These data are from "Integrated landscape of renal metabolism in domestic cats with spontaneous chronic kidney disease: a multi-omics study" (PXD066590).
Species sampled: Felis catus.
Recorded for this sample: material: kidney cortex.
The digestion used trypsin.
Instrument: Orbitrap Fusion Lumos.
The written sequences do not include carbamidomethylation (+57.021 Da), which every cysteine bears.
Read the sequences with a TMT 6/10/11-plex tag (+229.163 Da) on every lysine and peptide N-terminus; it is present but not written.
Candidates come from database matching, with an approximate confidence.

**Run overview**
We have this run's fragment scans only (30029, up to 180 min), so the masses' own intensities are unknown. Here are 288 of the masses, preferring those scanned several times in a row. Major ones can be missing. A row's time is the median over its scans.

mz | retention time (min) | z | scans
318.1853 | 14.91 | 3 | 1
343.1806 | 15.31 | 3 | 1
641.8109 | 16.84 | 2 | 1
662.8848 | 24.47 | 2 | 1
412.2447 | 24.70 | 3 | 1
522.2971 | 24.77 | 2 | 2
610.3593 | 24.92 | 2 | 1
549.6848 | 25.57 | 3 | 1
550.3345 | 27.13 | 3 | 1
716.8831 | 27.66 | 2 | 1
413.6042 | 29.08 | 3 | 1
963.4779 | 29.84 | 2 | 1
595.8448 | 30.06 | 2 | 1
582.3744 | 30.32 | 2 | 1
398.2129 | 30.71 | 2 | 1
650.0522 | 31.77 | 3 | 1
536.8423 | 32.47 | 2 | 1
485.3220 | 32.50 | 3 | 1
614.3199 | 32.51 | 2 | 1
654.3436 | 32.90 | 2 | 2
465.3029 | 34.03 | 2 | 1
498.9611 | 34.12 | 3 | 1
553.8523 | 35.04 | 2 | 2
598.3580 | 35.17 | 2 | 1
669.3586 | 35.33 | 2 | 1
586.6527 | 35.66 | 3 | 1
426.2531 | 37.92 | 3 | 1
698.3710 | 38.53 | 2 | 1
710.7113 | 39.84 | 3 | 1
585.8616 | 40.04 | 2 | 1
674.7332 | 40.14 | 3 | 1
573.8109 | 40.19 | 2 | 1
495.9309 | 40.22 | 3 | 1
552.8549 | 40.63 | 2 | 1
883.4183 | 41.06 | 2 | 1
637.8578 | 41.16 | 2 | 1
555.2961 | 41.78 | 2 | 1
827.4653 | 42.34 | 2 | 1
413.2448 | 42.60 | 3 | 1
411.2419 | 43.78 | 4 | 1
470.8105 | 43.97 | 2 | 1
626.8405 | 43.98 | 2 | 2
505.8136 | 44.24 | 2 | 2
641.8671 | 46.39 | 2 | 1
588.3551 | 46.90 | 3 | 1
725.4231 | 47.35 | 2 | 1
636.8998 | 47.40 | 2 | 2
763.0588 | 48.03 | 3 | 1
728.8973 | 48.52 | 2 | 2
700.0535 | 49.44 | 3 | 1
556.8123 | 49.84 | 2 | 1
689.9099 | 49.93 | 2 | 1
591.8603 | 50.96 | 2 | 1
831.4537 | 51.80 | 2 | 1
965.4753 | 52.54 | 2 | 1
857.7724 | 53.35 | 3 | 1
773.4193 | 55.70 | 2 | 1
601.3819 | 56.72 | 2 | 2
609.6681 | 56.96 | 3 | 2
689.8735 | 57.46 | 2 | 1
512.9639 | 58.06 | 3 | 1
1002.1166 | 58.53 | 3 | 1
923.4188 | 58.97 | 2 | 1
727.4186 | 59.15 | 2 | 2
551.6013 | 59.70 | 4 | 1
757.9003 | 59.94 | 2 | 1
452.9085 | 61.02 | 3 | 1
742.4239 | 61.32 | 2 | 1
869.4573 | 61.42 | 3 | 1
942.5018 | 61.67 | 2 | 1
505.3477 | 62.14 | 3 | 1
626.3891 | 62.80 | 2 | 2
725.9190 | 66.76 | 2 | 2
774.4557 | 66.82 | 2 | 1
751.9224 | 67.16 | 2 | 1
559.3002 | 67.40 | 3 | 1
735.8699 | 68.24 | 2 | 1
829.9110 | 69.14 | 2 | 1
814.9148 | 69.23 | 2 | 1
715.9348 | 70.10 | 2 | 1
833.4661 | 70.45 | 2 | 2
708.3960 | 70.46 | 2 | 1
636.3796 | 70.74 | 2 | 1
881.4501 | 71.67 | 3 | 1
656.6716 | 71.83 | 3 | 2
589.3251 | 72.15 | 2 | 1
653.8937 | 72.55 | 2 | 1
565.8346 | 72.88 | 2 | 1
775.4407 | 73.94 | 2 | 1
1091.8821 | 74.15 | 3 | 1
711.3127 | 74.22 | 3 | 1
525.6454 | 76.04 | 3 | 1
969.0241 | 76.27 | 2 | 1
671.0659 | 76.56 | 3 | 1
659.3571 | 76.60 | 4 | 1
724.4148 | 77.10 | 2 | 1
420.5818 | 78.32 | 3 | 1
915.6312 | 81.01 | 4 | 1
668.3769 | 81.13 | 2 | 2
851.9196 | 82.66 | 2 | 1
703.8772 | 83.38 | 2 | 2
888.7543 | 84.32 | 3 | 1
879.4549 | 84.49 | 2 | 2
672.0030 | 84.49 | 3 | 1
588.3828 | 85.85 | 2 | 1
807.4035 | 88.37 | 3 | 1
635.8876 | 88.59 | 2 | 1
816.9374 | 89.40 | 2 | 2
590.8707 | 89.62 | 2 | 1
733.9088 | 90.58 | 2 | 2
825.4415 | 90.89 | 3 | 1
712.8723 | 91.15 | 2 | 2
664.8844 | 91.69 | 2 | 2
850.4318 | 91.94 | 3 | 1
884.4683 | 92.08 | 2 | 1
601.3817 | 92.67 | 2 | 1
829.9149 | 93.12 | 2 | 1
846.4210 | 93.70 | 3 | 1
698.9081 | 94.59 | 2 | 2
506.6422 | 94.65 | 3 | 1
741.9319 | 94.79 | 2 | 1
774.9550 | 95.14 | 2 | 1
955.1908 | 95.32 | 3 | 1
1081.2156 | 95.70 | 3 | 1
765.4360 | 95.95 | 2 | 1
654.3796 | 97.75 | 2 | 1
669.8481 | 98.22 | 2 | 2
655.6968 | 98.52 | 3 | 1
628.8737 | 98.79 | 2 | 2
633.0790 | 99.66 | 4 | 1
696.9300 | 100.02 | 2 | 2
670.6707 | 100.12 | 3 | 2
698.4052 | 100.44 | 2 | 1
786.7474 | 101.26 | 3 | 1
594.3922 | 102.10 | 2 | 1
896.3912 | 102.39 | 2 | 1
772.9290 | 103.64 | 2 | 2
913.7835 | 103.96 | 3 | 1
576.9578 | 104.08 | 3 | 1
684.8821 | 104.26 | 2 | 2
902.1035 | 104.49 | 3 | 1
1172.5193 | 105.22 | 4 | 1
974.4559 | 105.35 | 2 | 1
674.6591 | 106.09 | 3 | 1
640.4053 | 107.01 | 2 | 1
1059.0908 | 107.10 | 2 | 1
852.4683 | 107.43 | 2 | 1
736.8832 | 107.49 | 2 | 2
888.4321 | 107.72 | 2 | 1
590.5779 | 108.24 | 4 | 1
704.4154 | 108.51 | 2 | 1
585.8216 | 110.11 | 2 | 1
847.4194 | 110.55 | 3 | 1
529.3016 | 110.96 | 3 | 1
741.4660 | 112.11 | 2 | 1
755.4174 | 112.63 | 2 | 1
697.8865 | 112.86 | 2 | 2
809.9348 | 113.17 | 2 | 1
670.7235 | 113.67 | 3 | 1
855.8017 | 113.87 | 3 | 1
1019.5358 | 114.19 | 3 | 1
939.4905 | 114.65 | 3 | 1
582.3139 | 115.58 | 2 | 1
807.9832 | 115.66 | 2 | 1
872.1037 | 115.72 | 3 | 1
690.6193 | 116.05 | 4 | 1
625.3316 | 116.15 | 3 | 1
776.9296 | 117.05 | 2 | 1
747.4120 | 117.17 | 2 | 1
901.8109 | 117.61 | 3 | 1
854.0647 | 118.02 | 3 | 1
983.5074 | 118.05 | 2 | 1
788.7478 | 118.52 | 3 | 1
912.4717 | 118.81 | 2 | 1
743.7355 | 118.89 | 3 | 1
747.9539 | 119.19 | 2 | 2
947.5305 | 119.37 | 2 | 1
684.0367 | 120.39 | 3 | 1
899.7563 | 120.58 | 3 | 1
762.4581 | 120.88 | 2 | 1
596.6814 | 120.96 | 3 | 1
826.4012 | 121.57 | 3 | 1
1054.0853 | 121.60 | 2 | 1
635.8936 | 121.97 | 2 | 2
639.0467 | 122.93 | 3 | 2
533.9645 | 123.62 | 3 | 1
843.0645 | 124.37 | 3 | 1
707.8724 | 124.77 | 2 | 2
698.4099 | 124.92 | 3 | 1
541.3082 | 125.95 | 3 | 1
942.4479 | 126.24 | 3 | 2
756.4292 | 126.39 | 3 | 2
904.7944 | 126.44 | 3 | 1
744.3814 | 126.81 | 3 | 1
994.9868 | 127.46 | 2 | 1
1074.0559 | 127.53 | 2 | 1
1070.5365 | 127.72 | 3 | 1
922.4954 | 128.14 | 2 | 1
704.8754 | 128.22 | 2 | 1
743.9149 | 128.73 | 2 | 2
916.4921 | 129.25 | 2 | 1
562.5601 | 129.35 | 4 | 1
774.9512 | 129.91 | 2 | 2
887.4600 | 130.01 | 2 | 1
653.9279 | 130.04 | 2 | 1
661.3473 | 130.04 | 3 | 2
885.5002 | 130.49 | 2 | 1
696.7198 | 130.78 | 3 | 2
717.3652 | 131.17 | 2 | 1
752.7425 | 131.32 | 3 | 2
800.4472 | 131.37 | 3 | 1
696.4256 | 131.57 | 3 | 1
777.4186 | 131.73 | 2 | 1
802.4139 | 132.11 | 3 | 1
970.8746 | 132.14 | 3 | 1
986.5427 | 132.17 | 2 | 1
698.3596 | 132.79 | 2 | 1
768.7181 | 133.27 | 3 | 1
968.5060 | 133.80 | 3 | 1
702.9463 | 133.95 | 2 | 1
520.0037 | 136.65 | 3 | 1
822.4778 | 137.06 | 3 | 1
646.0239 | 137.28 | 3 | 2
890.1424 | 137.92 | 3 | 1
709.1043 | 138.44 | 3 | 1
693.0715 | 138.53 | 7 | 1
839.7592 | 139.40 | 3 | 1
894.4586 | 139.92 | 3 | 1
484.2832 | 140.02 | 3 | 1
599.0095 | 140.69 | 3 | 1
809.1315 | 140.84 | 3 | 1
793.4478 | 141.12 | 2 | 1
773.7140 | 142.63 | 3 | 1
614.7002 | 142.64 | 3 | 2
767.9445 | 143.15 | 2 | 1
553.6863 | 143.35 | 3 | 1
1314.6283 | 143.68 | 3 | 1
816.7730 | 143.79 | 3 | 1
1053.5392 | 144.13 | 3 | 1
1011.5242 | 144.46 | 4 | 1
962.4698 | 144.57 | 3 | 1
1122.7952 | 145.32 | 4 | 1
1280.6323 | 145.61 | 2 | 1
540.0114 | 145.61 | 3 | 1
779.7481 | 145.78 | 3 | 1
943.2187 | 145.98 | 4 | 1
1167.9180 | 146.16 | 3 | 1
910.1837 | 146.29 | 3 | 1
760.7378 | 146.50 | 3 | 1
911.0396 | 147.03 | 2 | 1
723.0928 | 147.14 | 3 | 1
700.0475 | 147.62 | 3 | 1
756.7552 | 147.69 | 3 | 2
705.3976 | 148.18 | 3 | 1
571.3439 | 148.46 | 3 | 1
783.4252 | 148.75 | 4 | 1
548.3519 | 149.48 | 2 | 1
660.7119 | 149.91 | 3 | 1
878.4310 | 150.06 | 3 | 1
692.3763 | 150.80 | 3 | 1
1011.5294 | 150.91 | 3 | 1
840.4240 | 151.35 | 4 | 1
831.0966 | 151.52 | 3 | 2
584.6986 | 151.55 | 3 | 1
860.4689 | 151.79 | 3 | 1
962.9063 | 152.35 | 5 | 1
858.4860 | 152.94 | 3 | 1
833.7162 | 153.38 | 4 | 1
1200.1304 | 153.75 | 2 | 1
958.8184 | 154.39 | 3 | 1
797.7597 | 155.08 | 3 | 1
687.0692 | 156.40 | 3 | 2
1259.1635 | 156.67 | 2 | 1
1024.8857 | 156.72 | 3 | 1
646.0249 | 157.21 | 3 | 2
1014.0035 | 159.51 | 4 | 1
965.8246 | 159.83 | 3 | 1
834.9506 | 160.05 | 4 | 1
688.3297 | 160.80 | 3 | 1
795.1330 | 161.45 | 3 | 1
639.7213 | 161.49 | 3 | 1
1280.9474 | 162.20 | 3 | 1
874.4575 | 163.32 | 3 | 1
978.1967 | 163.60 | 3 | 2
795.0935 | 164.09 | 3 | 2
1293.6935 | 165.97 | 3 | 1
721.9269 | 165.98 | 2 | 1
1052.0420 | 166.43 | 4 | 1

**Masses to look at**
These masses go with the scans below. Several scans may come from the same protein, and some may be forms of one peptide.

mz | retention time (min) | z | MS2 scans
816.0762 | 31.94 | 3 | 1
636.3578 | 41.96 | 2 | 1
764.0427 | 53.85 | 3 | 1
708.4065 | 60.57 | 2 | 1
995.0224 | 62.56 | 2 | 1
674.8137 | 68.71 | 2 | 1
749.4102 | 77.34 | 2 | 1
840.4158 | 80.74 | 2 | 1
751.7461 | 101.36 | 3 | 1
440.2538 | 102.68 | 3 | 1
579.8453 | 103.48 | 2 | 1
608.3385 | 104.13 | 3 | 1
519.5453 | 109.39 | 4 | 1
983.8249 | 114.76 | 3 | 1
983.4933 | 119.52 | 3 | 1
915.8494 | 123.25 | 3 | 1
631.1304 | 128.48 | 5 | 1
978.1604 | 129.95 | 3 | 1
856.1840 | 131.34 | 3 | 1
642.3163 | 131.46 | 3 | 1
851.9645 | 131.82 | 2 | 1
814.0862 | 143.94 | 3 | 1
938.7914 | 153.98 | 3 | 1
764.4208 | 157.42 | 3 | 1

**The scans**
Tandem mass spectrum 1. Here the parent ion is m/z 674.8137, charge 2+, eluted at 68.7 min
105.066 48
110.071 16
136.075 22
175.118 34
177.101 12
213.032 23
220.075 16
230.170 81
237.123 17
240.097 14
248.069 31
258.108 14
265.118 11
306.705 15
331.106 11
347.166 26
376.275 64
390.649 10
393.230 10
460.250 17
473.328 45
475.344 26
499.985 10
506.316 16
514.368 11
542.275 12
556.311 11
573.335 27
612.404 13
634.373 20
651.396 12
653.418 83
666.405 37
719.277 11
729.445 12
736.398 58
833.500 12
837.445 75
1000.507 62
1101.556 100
Ions assigned: nothing assigned
Sequence: no peptide assigned

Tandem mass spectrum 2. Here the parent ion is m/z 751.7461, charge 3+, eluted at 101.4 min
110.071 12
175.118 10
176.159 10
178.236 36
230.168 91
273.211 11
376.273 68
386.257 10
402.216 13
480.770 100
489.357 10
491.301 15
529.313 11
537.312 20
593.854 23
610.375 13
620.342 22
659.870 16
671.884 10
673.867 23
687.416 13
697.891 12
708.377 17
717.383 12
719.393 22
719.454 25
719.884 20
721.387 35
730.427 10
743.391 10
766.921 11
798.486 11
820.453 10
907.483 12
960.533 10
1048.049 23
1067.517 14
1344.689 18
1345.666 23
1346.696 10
Ions assigned: 376.27 y1 +K; 491.30 y2 +D; 620.34 y3 +E; 721.39 y4 +T; 820.45 y5 +V; 907.48 y6 +S; 1067.52 y7 +C; 960.53 b4; 480.77 b4(2+); 537.31 b5(2+) +L; 593.85 b6(2+) +L; 673.87 b7(2+) +C; 717.38 b8(2+) +S; 766.92 b9(2+) +V; 402.22 y5-17(2+); 708.38 b8-18(2+); 230.17 tag ion
Sequence: EKEDLLCSVTEDK (prob. 0.99)

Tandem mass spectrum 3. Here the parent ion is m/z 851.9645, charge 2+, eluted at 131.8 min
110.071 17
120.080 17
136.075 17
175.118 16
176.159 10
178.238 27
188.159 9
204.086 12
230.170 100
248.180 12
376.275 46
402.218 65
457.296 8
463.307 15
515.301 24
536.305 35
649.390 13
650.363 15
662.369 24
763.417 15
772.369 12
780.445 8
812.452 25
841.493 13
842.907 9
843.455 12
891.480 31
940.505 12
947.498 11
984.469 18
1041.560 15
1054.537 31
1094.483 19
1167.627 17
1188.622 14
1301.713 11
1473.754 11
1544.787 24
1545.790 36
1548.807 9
Ions assigned: 376.28 y1 +K; 536.31 y2 +C; 649.39 y3 +I; 812.45 y4 +Y; 940.51 y5 +Q; 1041.56 y6 +T; 1188.62 y7 +F; 1301.71 y8 +I; 402.22 b2 +GD; 515.30 b3 +I; 662.37 b4 +F; 763.42 b5 +T; 891.48 b6 +Q; 1054.54 b7 +Y; 1167.63 b8 +I; 843.46 precursor-17(2+); 120.08 F immonium; 136.08 Y immonium; 230.17 tag ion
Sequence: GDIFTQYICK (prob. 0.99)

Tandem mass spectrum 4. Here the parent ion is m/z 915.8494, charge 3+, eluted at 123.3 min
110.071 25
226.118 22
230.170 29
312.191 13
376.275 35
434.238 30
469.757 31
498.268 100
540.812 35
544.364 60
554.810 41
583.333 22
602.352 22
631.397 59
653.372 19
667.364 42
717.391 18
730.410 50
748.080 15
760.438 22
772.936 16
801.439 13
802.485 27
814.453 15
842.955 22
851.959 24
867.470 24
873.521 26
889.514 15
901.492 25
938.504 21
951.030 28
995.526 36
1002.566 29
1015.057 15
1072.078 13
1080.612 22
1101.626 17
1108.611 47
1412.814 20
Ions assigned: 376.28 y1 +K; 544.36 y3 +PA; 631.40 y4 +S; 760.44 y5 +E; 873.52 y6 +L; 1002.57 y7 +E; 1101.63 y8 +V; 1412.81 y11 +PLT; 602.35 b3 +CLV; 730.41 b4 +Q; 867.47 b5 +H; 434.24 b5(2+); 938.50 b6 +A; 469.76 b6(2+); 995.53 b7 +G; 498.27 b7(2+); 1108.61 b8 +L; 554.81 b8(2+); 667.36 b10(2+) +PQ; 1080.61 a8; 226.12 internal PQ; 312.19 internal PLT; 110.07 H immonium; 230.17 tag ion
Sequence: CLVQHAGLPQPLTVELESPAK (prob. 0.99)

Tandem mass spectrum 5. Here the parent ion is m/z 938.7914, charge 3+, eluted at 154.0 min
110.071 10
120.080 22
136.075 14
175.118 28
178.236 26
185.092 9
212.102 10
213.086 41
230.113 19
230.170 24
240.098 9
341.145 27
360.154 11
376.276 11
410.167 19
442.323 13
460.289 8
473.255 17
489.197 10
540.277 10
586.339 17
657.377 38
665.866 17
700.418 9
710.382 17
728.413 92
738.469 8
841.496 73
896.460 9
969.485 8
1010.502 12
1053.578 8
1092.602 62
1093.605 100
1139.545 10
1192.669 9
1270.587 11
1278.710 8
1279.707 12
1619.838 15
Ions assigned: 175.12 y1 +R; 540.28 y4 +TTY; 710.38 y6 +GL; 896.46 y7 +W; 1010.50 y8 +N; 1139.55 y9 +E; 1270.59 y10 +M; 473.26 b2 +QD; 586.34 b3 +L; 657.38 b4 +A; 728.41 b5 +A; 841.50 b6 +I; 1053.58 b8 +PD; 700.42 a5; 185.09 internal PD-28; 213.09 internal PD; 360.15 internal PDF; 489.20 internal PDFE; 120.08 F immonium; 136.08 Y immonium; 230.17 tag ion
Sequence: QDLAAIPDFESGAMENWGLTTYR (prob. 0.99)

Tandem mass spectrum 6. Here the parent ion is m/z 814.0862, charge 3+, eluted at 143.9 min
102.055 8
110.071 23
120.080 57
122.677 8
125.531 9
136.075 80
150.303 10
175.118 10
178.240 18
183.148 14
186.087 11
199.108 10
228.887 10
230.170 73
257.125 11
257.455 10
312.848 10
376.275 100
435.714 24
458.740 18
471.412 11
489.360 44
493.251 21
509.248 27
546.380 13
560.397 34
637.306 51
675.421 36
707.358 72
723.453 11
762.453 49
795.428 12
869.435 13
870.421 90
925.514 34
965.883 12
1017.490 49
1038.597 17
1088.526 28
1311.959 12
Ions assigned: 376.28 y1 +K; 489.36 y2 +L; 560.40 y3 +A; 675.42 y4 +D; 762.45 y5 +S; 925.51 y6 +Y; 1038.60 y7 +L; 707.36 b5; 870.42 b6 +Y; 1017.49 b7 +F; 1088.53 b8 +A; 186.09 internal AN; 257.13 internal ANA; 102.06 E immonium; 120.08 F immonium; 136.08 Y immonium; 230.17 tag ion
Sequence: SSATMYFANAELYSDALK (prob. 0.99)

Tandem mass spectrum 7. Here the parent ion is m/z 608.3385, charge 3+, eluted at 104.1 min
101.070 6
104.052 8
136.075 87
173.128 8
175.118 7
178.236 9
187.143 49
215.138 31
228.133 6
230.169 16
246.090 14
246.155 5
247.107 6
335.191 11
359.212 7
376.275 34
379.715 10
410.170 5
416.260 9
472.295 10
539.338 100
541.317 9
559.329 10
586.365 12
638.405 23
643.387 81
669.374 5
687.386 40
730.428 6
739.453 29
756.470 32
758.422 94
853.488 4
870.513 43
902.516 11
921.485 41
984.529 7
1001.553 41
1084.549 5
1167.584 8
Ions assigned: 376.28 y1 +K; 539.34 y2 +Y; 638.41 y3 +V; 739.45 y4 +T; 902.52 y5 +Y; 359.21 b1 +E; 472.30 b2 +I; 559.33 b3 +S; 687.39 b4 +Q; 758.42 b5 +A; 921.49 b6 +Y; 1084.55 b7 +Y; 541.32 b3-18; 669.37 b4-18; 1167.58 b8-18; 730.43 a5; 101.07 Q immonium; 136.08 Y immonium; 230.17 tag ion
Sequence: EISQAYYTVYK (prob. 0.99)

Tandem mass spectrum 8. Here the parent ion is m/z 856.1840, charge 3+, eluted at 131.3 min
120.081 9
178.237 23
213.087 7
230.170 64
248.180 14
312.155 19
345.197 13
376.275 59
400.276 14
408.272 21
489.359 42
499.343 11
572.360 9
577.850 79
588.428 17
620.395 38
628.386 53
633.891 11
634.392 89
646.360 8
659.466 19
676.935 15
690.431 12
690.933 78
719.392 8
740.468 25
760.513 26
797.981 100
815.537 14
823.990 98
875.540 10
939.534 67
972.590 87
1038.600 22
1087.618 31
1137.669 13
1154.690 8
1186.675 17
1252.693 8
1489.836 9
Ions assigned: 376.28 y1 +K; 489.36 y2 +L; 588.43 y3 +V; 659.47 y4 +A; 760.51 y5 +T; 875.54 y6 +D; 972.59 y7 +P; 1087.62 y8 +D; 345.20 b1 +D; 815.54 b3 +IK; 408.27 b3(2+); 1154.69 b6 +PQN; 577.85 b6(2+); 634.39 b7(2+) +L; 690.93 b8(2+) +L; 740.47 b9(2+) +V; 797.98 b10(2+) +D; 1137.67 b6-17; 213.09 internal DP; 312.16 internal VDP; 230.17 tag ion
Sequence: DIKPQNLLVDPDTAVLK (prob. 0.99)

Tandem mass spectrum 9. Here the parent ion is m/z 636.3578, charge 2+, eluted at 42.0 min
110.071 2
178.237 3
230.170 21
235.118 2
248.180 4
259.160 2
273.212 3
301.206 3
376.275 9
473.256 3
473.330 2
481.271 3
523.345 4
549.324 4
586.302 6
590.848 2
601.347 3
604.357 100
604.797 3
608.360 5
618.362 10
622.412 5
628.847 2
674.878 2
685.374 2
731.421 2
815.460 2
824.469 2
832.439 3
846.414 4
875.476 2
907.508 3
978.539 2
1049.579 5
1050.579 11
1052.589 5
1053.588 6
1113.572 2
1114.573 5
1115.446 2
Ions assigned: 376.28 y1 +K; 523.35 y2 +F; 622.41 y3 +V; 824.47 y5 +SD; 301.21 b1 +A; 907.51 y6-64; 586.30 b4-64; 685.37 b5-64; 832.44 b6-64; 273.21 a1; 604.36 precursor-64(2+); 230.17 tag ion
Sequence: AM(ox)SDVFK (prob. 0.90)

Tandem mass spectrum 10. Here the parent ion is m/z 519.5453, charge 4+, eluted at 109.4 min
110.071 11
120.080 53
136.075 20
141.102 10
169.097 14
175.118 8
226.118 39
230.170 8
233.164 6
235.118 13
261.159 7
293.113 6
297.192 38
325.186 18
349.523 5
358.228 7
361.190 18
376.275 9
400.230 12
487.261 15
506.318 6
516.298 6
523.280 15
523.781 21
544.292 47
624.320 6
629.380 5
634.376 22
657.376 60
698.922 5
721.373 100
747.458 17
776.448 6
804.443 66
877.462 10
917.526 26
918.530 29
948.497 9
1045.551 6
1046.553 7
Ions assigned: 175.12 y1 +R; 400.23 y3 +PQ; 487.26 y4 +S; 624.32 y5 +H; 721.37 y6 +P; 361.19 y6(2+); 877.46 y8 +GV; 948.50 y9 +A; 1045.55 y10 +P; 523.28 y10(2+); 358.23 b1 +Q; 544.29 b3 +GE; 657.38 b4 +I; 804.44 b5 +F; 917.53 b6 +L; 516.30 a3; 629.38 a4; 776.45 a5; 141.10 internal PA-28; 169.10 internal PA; 226.12 internal PQ; 233.16 internal IF-28; 235.12 internal PH; 261.16 internal IF; 325.19 internal PAGV; 110.07 H immonium; 120.08 F immonium; 230.17 tag ion; 918.53 b6 M+1; 1046.55 y10 M+1
Sequence: QGEIFLLPAGVPHSPQR (prob. 0.99)

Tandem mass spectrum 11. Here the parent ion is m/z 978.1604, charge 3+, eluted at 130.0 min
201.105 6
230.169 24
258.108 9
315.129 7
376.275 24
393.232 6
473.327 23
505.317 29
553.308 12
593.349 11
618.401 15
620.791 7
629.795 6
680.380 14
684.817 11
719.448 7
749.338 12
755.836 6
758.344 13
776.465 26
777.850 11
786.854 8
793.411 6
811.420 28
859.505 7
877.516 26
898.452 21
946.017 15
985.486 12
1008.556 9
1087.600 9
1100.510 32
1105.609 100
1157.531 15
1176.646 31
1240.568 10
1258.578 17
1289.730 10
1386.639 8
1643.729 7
Ions assigned: 376.28 y1 +K; 505.32 y2 +E; 618.40 y3 +I; 719.45 y4 +T; 776.47 y5 +G; 877.52 y6 +T; 1008.56 y7 +M; 1105.61 y8 +P; 553.31 y8(2+); 1176.65 y9 +A; 1289.73 y10 +I; 393.23 b1 +Y; 593.35 b3 +LS; 680.38 b4 +S; 811.42 b5 +M; 898.45 b6 +S; 985.49 b7 +S; 1100.51 b8 +D; 1157.53 b9 +G; 1258.58 b10 +T; 1386.64 b11 +Q; 1643.73 b14 +EGA; 859.51 y6-18; 1087.60 y8-18; 793.41 b5-18; 1240.57 b10-18; 258.11 internal QE; 315.13 internal QEG; 230.17 tag ion
Sequence: YLSSMSSDGTQEGAIAPMTGTIEK (prob. 0.99)

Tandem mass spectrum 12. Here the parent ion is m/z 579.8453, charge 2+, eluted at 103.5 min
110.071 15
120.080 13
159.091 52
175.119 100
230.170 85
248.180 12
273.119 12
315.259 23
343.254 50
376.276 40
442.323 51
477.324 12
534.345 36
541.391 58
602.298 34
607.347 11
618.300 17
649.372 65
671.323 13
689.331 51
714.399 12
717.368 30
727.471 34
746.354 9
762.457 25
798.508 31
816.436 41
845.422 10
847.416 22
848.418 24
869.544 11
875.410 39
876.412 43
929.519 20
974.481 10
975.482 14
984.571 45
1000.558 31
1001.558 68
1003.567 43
Ions assigned: 175.12 y1 +R; 618.30 y5; 717.37 y6 +V; 816.44 y7 +V; 343.25 b1 +L; 442.32 b2 +V; 541.39 b3 +V; 727.47 b4 +W; 798.51 b5 +A; 869.54 b6 +A; 984.57 b7 +D; 273.12 y2-17; 315.26 a1; 159.09 W immonium; 230.17 tag ion
Sequence: LVVWAADR (prob. 0.99)

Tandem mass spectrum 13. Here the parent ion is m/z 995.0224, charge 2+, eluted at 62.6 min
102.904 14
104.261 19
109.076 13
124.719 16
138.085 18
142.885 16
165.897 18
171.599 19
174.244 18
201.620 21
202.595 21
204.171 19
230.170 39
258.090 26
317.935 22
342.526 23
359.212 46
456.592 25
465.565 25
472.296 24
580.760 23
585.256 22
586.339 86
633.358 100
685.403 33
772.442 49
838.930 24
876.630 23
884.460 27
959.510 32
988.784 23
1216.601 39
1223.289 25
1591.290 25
Ions assigned: 633.36 y3 +PCK; 959.51 y6 +PTQ; 1216.60 y8 +PC; 359.21 b1 +E; 472.30 b2 +L; 586.34 b3 +N; 685.40 b4 +V; 772.44 b5 +S; 258.09 internal PC; 230.17 tag ion
Sequence: ELNVSPCPTQPCK selected as M+1 (prob. 0.99)

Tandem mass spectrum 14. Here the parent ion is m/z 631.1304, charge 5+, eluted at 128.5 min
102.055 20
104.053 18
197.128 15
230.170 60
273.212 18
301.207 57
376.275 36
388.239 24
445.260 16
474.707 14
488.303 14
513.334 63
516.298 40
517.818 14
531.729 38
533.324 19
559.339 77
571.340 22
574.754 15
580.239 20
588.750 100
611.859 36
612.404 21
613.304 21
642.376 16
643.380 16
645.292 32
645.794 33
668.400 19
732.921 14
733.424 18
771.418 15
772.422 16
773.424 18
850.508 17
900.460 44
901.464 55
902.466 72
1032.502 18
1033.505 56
Ions assigned: 376.28 y1 +K; 513.33 y2 +H; 612.40 y3 +V; 850.51 y5 +TH; 517.82 y7(2+) +AI; 611.86 y9(2+) +ST; 668.40 y10(2+) +L; 732.92 y11(2+) +E; 474.71 b6(2+); 531.73 b7(2+) +N; 588.75 b8(2+) +N; 645.29 b9(2+) +L; 559.34 y8-18(2+); 580.24 b8-17(2+); 102.06 E immonium; 104.05 M immonium; 230.17 tag ion; 645.79 b9(2+) M+1; 733.42 y11(2+) M+1
Sequence: MHDYDGNNLLDGLELSTAITHVHK (prob. 0.99)

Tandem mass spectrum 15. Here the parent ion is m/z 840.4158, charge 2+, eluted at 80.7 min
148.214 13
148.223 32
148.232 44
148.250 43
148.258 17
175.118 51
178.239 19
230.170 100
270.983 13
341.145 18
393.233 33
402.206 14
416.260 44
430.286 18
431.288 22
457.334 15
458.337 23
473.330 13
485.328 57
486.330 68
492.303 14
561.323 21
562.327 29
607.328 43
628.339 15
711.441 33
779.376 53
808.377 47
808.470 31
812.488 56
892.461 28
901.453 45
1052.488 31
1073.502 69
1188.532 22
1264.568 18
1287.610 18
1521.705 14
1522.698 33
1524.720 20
Ions assigned: 175.12 y1 +R; 416.26 y3 +QI; 628.34 y5 +PD; 901.45 y7 +LC; 1073.50 y9 +GD; 1188.53 y10 +D; 393.23 b1 +Y; 492.30 b2 +V; 607.33 b3 +D; 779.38 b5 +GD; 892.46 b6 +L; 1052.49 b7 +C; 1264.57 b9 +PD; 341.15 internal PDQ; 230.17 tag ion
Sequence: YVDGDLCPDQIR (prob. 0.99)

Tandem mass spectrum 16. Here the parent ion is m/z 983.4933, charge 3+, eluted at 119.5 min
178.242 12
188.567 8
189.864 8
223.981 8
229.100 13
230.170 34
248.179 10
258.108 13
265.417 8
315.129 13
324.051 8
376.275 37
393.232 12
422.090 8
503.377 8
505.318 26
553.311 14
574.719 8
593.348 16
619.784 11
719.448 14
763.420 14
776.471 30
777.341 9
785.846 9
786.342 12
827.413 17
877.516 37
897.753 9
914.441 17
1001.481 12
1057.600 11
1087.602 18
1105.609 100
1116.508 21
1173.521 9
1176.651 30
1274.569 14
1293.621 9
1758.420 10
Relative to scan 11, the neutral mass is about 16.00 Da heavier. The peaks in common include that scan's y1, y2, y4, y5, y6, y8, y8(2+) and y9. Shifted by that mass: that scan's b5 to 827.41, b6 to 914.44, b7 to 1001.48, b8 to 1116.51, b9 to 1173.52.
Ions assigned: 376.28 y1 +K; 505.32 y2 +E; 719.45 y4 +TI; 776.47 y5 +G; 877.52 y6 +T; 1105.61 y8 +PM; 553.31 y8(2+); 1176.65 y9 +A; 393.23 b1 +Y; 593.35 b3 +LS; 827.41 b5 +SM(ox); 914.44 b6 +S; 1001.48 b7 +S; 1116.51 b8 +D; 1173.52 b9 +G; 1274.57 b10 +T; 1087.60 y8-18; 763.42 b5-64; 229.10 internal PM; 258.11 internal QE; 315.13 internal QEG; 230.17 tag ion
Sequence: YLSSM(ox)SSDGTQEGAIAPMTGTIEK (prob. 0.99)

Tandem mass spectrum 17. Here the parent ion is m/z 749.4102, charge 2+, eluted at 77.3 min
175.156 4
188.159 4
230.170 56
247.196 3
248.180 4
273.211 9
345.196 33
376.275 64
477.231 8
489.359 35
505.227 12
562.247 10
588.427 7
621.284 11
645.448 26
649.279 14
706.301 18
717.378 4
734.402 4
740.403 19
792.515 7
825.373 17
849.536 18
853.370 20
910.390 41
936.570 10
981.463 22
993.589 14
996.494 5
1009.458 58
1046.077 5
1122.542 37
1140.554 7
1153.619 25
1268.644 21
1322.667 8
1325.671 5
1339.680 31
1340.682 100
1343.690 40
Ions assigned: 376.28 y1 +K; 489.36 y2 +I; 588.43 y3 +V; 645.45 y4 +G; 792.52 y5 +F; 849.54 y6 +G; 936.57 y7 +S; 993.59 y8 +G; 1153.62 y9 +C; 345.20 b1 +D; 505.23 b2 +C; 562.25 b3 +G; 649.28 b4 +S; 706.30 b5 +G; 853.37 b6 +F; 910.39 b7 +G; 1009.46 b8 +V; 1122.54 b9 +I; 477.23 a2; 621.28 a4; 825.37 a6; 981.46 a8; 740.40 precursor-18(2+); 230.17 tag ion
Sequence: DCGSGFGVIK (prob. 0.99)

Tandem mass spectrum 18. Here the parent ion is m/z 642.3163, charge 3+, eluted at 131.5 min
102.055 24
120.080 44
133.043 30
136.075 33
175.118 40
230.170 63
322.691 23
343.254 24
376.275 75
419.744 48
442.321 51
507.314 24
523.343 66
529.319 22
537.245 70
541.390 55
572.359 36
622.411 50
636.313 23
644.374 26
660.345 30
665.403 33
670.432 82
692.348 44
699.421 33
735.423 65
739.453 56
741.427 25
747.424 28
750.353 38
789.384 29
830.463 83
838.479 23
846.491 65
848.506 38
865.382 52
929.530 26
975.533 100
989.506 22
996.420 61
Ions assigned: 175.12 y1 +R; 660.35 y5; 789.38 y6 +E; 989.51 y8 +SL; 692.35 b4; 636.31 precursor-18(3+); 102.06 E immonium; 230.17 tag ion
Sequence: SVM(ox)EPM(ox)SLEAWLDR (prob. 0.90)

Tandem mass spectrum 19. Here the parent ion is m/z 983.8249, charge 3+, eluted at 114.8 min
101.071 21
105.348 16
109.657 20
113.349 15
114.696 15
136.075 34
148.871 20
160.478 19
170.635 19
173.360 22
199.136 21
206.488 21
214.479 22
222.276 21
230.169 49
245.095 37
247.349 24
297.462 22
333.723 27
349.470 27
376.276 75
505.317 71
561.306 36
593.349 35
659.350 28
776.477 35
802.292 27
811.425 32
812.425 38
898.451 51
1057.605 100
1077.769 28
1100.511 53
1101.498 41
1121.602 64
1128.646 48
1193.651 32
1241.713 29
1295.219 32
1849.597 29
Ions assigned: 376.28 y1 +K; 505.32 y2 +E; 776.48 y5 +GTI; 1121.60 y8 +PM(ox)T; 561.31 y8(2+); 593.35 b3 +YLS; 811.43 b5 +SM; 898.45 b6 +S; 1100.51 b8 +SD; 1057.61 y8-64; 1128.65 y9-64; 101.07 Q immonium; 136.08 Y immonium; 230.17 tag ion; 812.43 b5 M+1
Sequence: YLSSMSSDGTQEGAIAPM(ox)TGTIEK selected as M+1 (prob. 0.85) or another sequence or form (prob. 0.15)

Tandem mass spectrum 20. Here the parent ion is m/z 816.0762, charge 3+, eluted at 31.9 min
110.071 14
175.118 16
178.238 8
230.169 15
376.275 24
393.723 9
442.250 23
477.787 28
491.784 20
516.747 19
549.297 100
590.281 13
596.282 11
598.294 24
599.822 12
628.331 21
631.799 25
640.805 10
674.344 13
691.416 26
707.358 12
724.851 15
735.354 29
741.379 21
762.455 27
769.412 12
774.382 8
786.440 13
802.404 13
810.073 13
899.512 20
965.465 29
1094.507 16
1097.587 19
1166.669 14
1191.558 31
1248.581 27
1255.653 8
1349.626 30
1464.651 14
Ions assigned: 175.12 y1 +R; 674.34 y5; 802.40 y6 +Q; 965.47 y7 +Y; 1094.51 y8 +E; 1191.56 y9 +P; 596.28 y9(2+); 1248.58 y10 +G; 1349.63 y11 +T; 1464.65 y12 +D; 786.44 b6; 393.72 b6(2+); 442.25 b7(2+) +P; 491.78 b8(2+) +V; 1097.59 b9 +D; 549.30 b9(2+); 599.82 b10(2+) +T; 1255.65 b11 +G; 628.33 b11(2+); 741.38 b13(2+) +PE; 769.41 b6-17; 810.07 precursor-18(3+); 230.17 tag ion
Sequence: RQASGGPVDTGPEYQQELER (prob. 0.99)

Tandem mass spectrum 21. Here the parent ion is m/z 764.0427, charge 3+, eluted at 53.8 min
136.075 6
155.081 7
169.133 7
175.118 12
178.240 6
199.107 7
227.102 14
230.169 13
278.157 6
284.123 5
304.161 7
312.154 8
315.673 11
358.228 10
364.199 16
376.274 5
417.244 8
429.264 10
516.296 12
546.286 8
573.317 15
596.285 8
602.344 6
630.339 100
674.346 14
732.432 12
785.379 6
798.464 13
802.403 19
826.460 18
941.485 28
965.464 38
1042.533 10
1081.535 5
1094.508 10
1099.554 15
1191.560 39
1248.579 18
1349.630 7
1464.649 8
Relative to scan 20, this peptide measures about 156.10 Da lighter. Shared peaks include that scan's y6, y7, y8, y9, y9(2+), y10, y11 and y12. Moved by the same mass: scan 20's b6 to 630.34 (b5 here), b9 to 941.49 (b8 here), b11 to 1099.55 (b10 here).
Ions assigned: 175.12 y1 +R; 304.16 y2 +E; 417.24 y3 +L; 546.29 y4 +E; 674.35 y5 +Q; 802.40 y6 +Q; 965.46 y7 +Y; 1094.51 y8 +E; 1191.56 y9 +P; 596.29 y9(2+); 1248.58 y10 +G; 1349.63 y11 +T; 1464.65 y12 +D; 358.23 b1 +Q; 429.26 b2 +A; 516.30 b3 +S; 573.32 b4 +G; 630.34 b5 +G; 826.46 b7 +PV; 941.49 b8 +D; 1042.53 b9 +T; 1099.55 b10 +G; 785.38 y6-17; 1081.54 b10-18; 602.34 a5; 798.46 a7; 155.08 internal GP; 199.11 internal PE-28; 227.10 internal PE; 284.12 internal GPE; 312.15 internal PVD; 136.08 Y immonium; 230.17 tag ion
Sequence: QASGGPVDTGPEYQQELER (prob. 0.99)

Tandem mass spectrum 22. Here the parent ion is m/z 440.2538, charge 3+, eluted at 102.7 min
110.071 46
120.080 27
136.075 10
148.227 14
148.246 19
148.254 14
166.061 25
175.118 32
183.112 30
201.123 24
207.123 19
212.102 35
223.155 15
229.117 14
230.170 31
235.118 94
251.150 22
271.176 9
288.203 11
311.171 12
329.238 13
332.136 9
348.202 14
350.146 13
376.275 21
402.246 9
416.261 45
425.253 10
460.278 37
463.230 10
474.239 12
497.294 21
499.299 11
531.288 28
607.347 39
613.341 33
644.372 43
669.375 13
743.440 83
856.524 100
Ions assigned: 175.12 y1 +R; 288.20 y2 +I; 402.25 y3 +N; 499.30 y4 +P; 613.34 y6 +GG; 329.24 b1 +V; 460.28 b2 +M; 607.35 b3 +F; 271.18 y2-17; 212.10 internal GGP; 311.17 internal VGGP; 120.08 F immonium; 230.17 tag ion
Sequence: VMFVGGPNIR (prob. 0.99)

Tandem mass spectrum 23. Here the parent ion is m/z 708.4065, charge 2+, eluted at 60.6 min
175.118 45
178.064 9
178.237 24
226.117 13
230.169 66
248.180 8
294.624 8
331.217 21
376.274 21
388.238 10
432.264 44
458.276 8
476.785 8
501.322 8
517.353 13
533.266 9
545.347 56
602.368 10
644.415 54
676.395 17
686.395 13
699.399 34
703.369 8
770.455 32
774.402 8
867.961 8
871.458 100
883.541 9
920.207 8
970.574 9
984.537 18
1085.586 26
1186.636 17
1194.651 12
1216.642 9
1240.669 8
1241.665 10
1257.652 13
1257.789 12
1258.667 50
Ions assigned: 175.12 y1 +R; 533.27 y5; 703.37 y7 +GL; 774.40 y8 +A; 871.46 y9 +P; 984.54 y10 +L; 1085.59 y11 +T; 331.22 b1 +T; 432.26 b2 +T; 545.35 b3 +L; 770.46 b6 +PAG; 883.54 b7 +L; 970.57 b8 +S; 517.35 a3; 699.40 precursor-18(2+); 226.12 internal PAG; 230.17 tag ion
Sequence: TTLPAGLSAAER (prob. 0.99)

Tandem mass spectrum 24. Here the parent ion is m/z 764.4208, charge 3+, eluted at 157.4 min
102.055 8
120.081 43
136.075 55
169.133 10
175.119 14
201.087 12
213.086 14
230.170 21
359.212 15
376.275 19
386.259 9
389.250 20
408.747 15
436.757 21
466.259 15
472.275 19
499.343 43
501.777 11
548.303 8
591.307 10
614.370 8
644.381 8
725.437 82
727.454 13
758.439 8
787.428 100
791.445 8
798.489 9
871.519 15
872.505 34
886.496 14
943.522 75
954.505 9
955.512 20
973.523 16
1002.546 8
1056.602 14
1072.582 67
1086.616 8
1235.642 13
Ions assigned: 175.12 y1 +R; 389.25 y3 +TL; 591.31 y5 +SD; 787.43 y7 +PV; 886.50 y8 +V; 943.52 y9 +G; 1056.60 y10 +L; 386.26 b2 +VG; 499.34 b3 +L; 725.44 b5 +PE; 872.51 b6 +F; 1072.58 b8 +AE; 1235.64 b9 +Y; 201.09 internal AE; 102.06 E immonium; 120.08 F immonium; 136.08 Y immonium; 230.17 tag ion
Sequence: VGLPEFAEYLGVPVSDTLR (prob. 0.99)

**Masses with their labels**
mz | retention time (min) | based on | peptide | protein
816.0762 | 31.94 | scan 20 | RQASGGPVDTGPEYQQELER | ATP5PF
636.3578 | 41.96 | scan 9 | AM(ox)SDVFK | MCCC1
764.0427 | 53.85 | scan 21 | QASGGPVDTGPEYQQELER | ATP5PF
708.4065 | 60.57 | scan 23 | TTLPAGLSAAER | CCDC93
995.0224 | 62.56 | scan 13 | ELNVSPCPTQPCK selected as M+1 | NPC2
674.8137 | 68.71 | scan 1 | not assigned | -
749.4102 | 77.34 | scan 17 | DCGSGFGVIK | NPC2
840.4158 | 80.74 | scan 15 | YVDGDLCPDQIR | IGF2R
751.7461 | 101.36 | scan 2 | EKEDLLCSVTEDK | IGF2R
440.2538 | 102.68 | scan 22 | VMFVGGPNIR | HAAO
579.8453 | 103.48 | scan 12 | LVVWAADR | MCCC1
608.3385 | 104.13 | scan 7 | EISQAYYTVYK | ANXA3
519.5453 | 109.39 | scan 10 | QGEIFLLPAGVPHSPQR | HAAO
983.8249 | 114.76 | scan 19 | YLSSMSSDGTQEGAIAPM(ox)TGTIEK selected as M+1 | MCCC1
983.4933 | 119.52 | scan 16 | YLSSM(ox)SSDGTQEGAIAPMTGTIEK | MCCC1
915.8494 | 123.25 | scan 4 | CLVQHAGLPQPLTVELESPAK | FCGRT
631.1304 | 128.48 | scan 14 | MHDYDGNNLLDGLELSTAITHVHK | Multiple coagulation factor deficiency 2, ER cargo receptor complex subunit (A0ABI7X503)
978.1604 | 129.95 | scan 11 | YLSSMSSDGTQEGAIAPMTGTIEK | MCCC1
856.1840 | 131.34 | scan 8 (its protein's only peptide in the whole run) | DIKPQNLLVDPDTAVLK | GSK3A (rests on one peptide)
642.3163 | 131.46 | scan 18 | SVM(ox)EPM(ox)SLEAWLDR | HAAO
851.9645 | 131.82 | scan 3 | GDIFTQYICK | MFGE8
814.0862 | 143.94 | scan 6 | SSATMYFANAELYSDALK | Solute carrier family 26 member 6 (A0ABI8ACV7)
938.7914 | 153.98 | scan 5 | QDLAAIPDFESGAMENWGLTTYR | ERAP1
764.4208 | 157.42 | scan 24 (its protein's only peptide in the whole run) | VGLPEFAEYLGVPVSDTLR | LPCAT1 (rests on one peptide)

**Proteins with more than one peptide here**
- Scans 2 and 15: 2 peptides of Insulin like growth factor 2 receptor (IGF2R, A0ABI7ZK70). These scans cover residues 473-485 and 1459-1470 of its 2587 residues.
- Scans 9, 11, 12, 16 and 19: 3 peptides of Methylcrotonoyl-CoA carboxylase 1 (MCCC1, A0ABI7YYC7). These scans cover residues 437-444, 521-527 and 636-659 of its 725 residues.
- Scans 10, 18 and 22: 3 peptides of 3-hydroxyanthranilate 3,4-dioxygenase (HAAO, A0ABI7XLV2). These scans cover residues 34-43, 79-95 and 176-189 of its 261 residues.
- Scans 13 and 17: 2 peptides of NPC intracellular cholesterol transporter 2 (NPC2, M3X1L5). These scans cover residues 26-48 of its 149 residues.
- Scans 20 and 21: 2 peptides of ATP synthase peripheral stalk subunit F6, mitochondrial (ATP5PF, A0ABI7YEX0). These scans cover residues 67-86 of its 121 residues.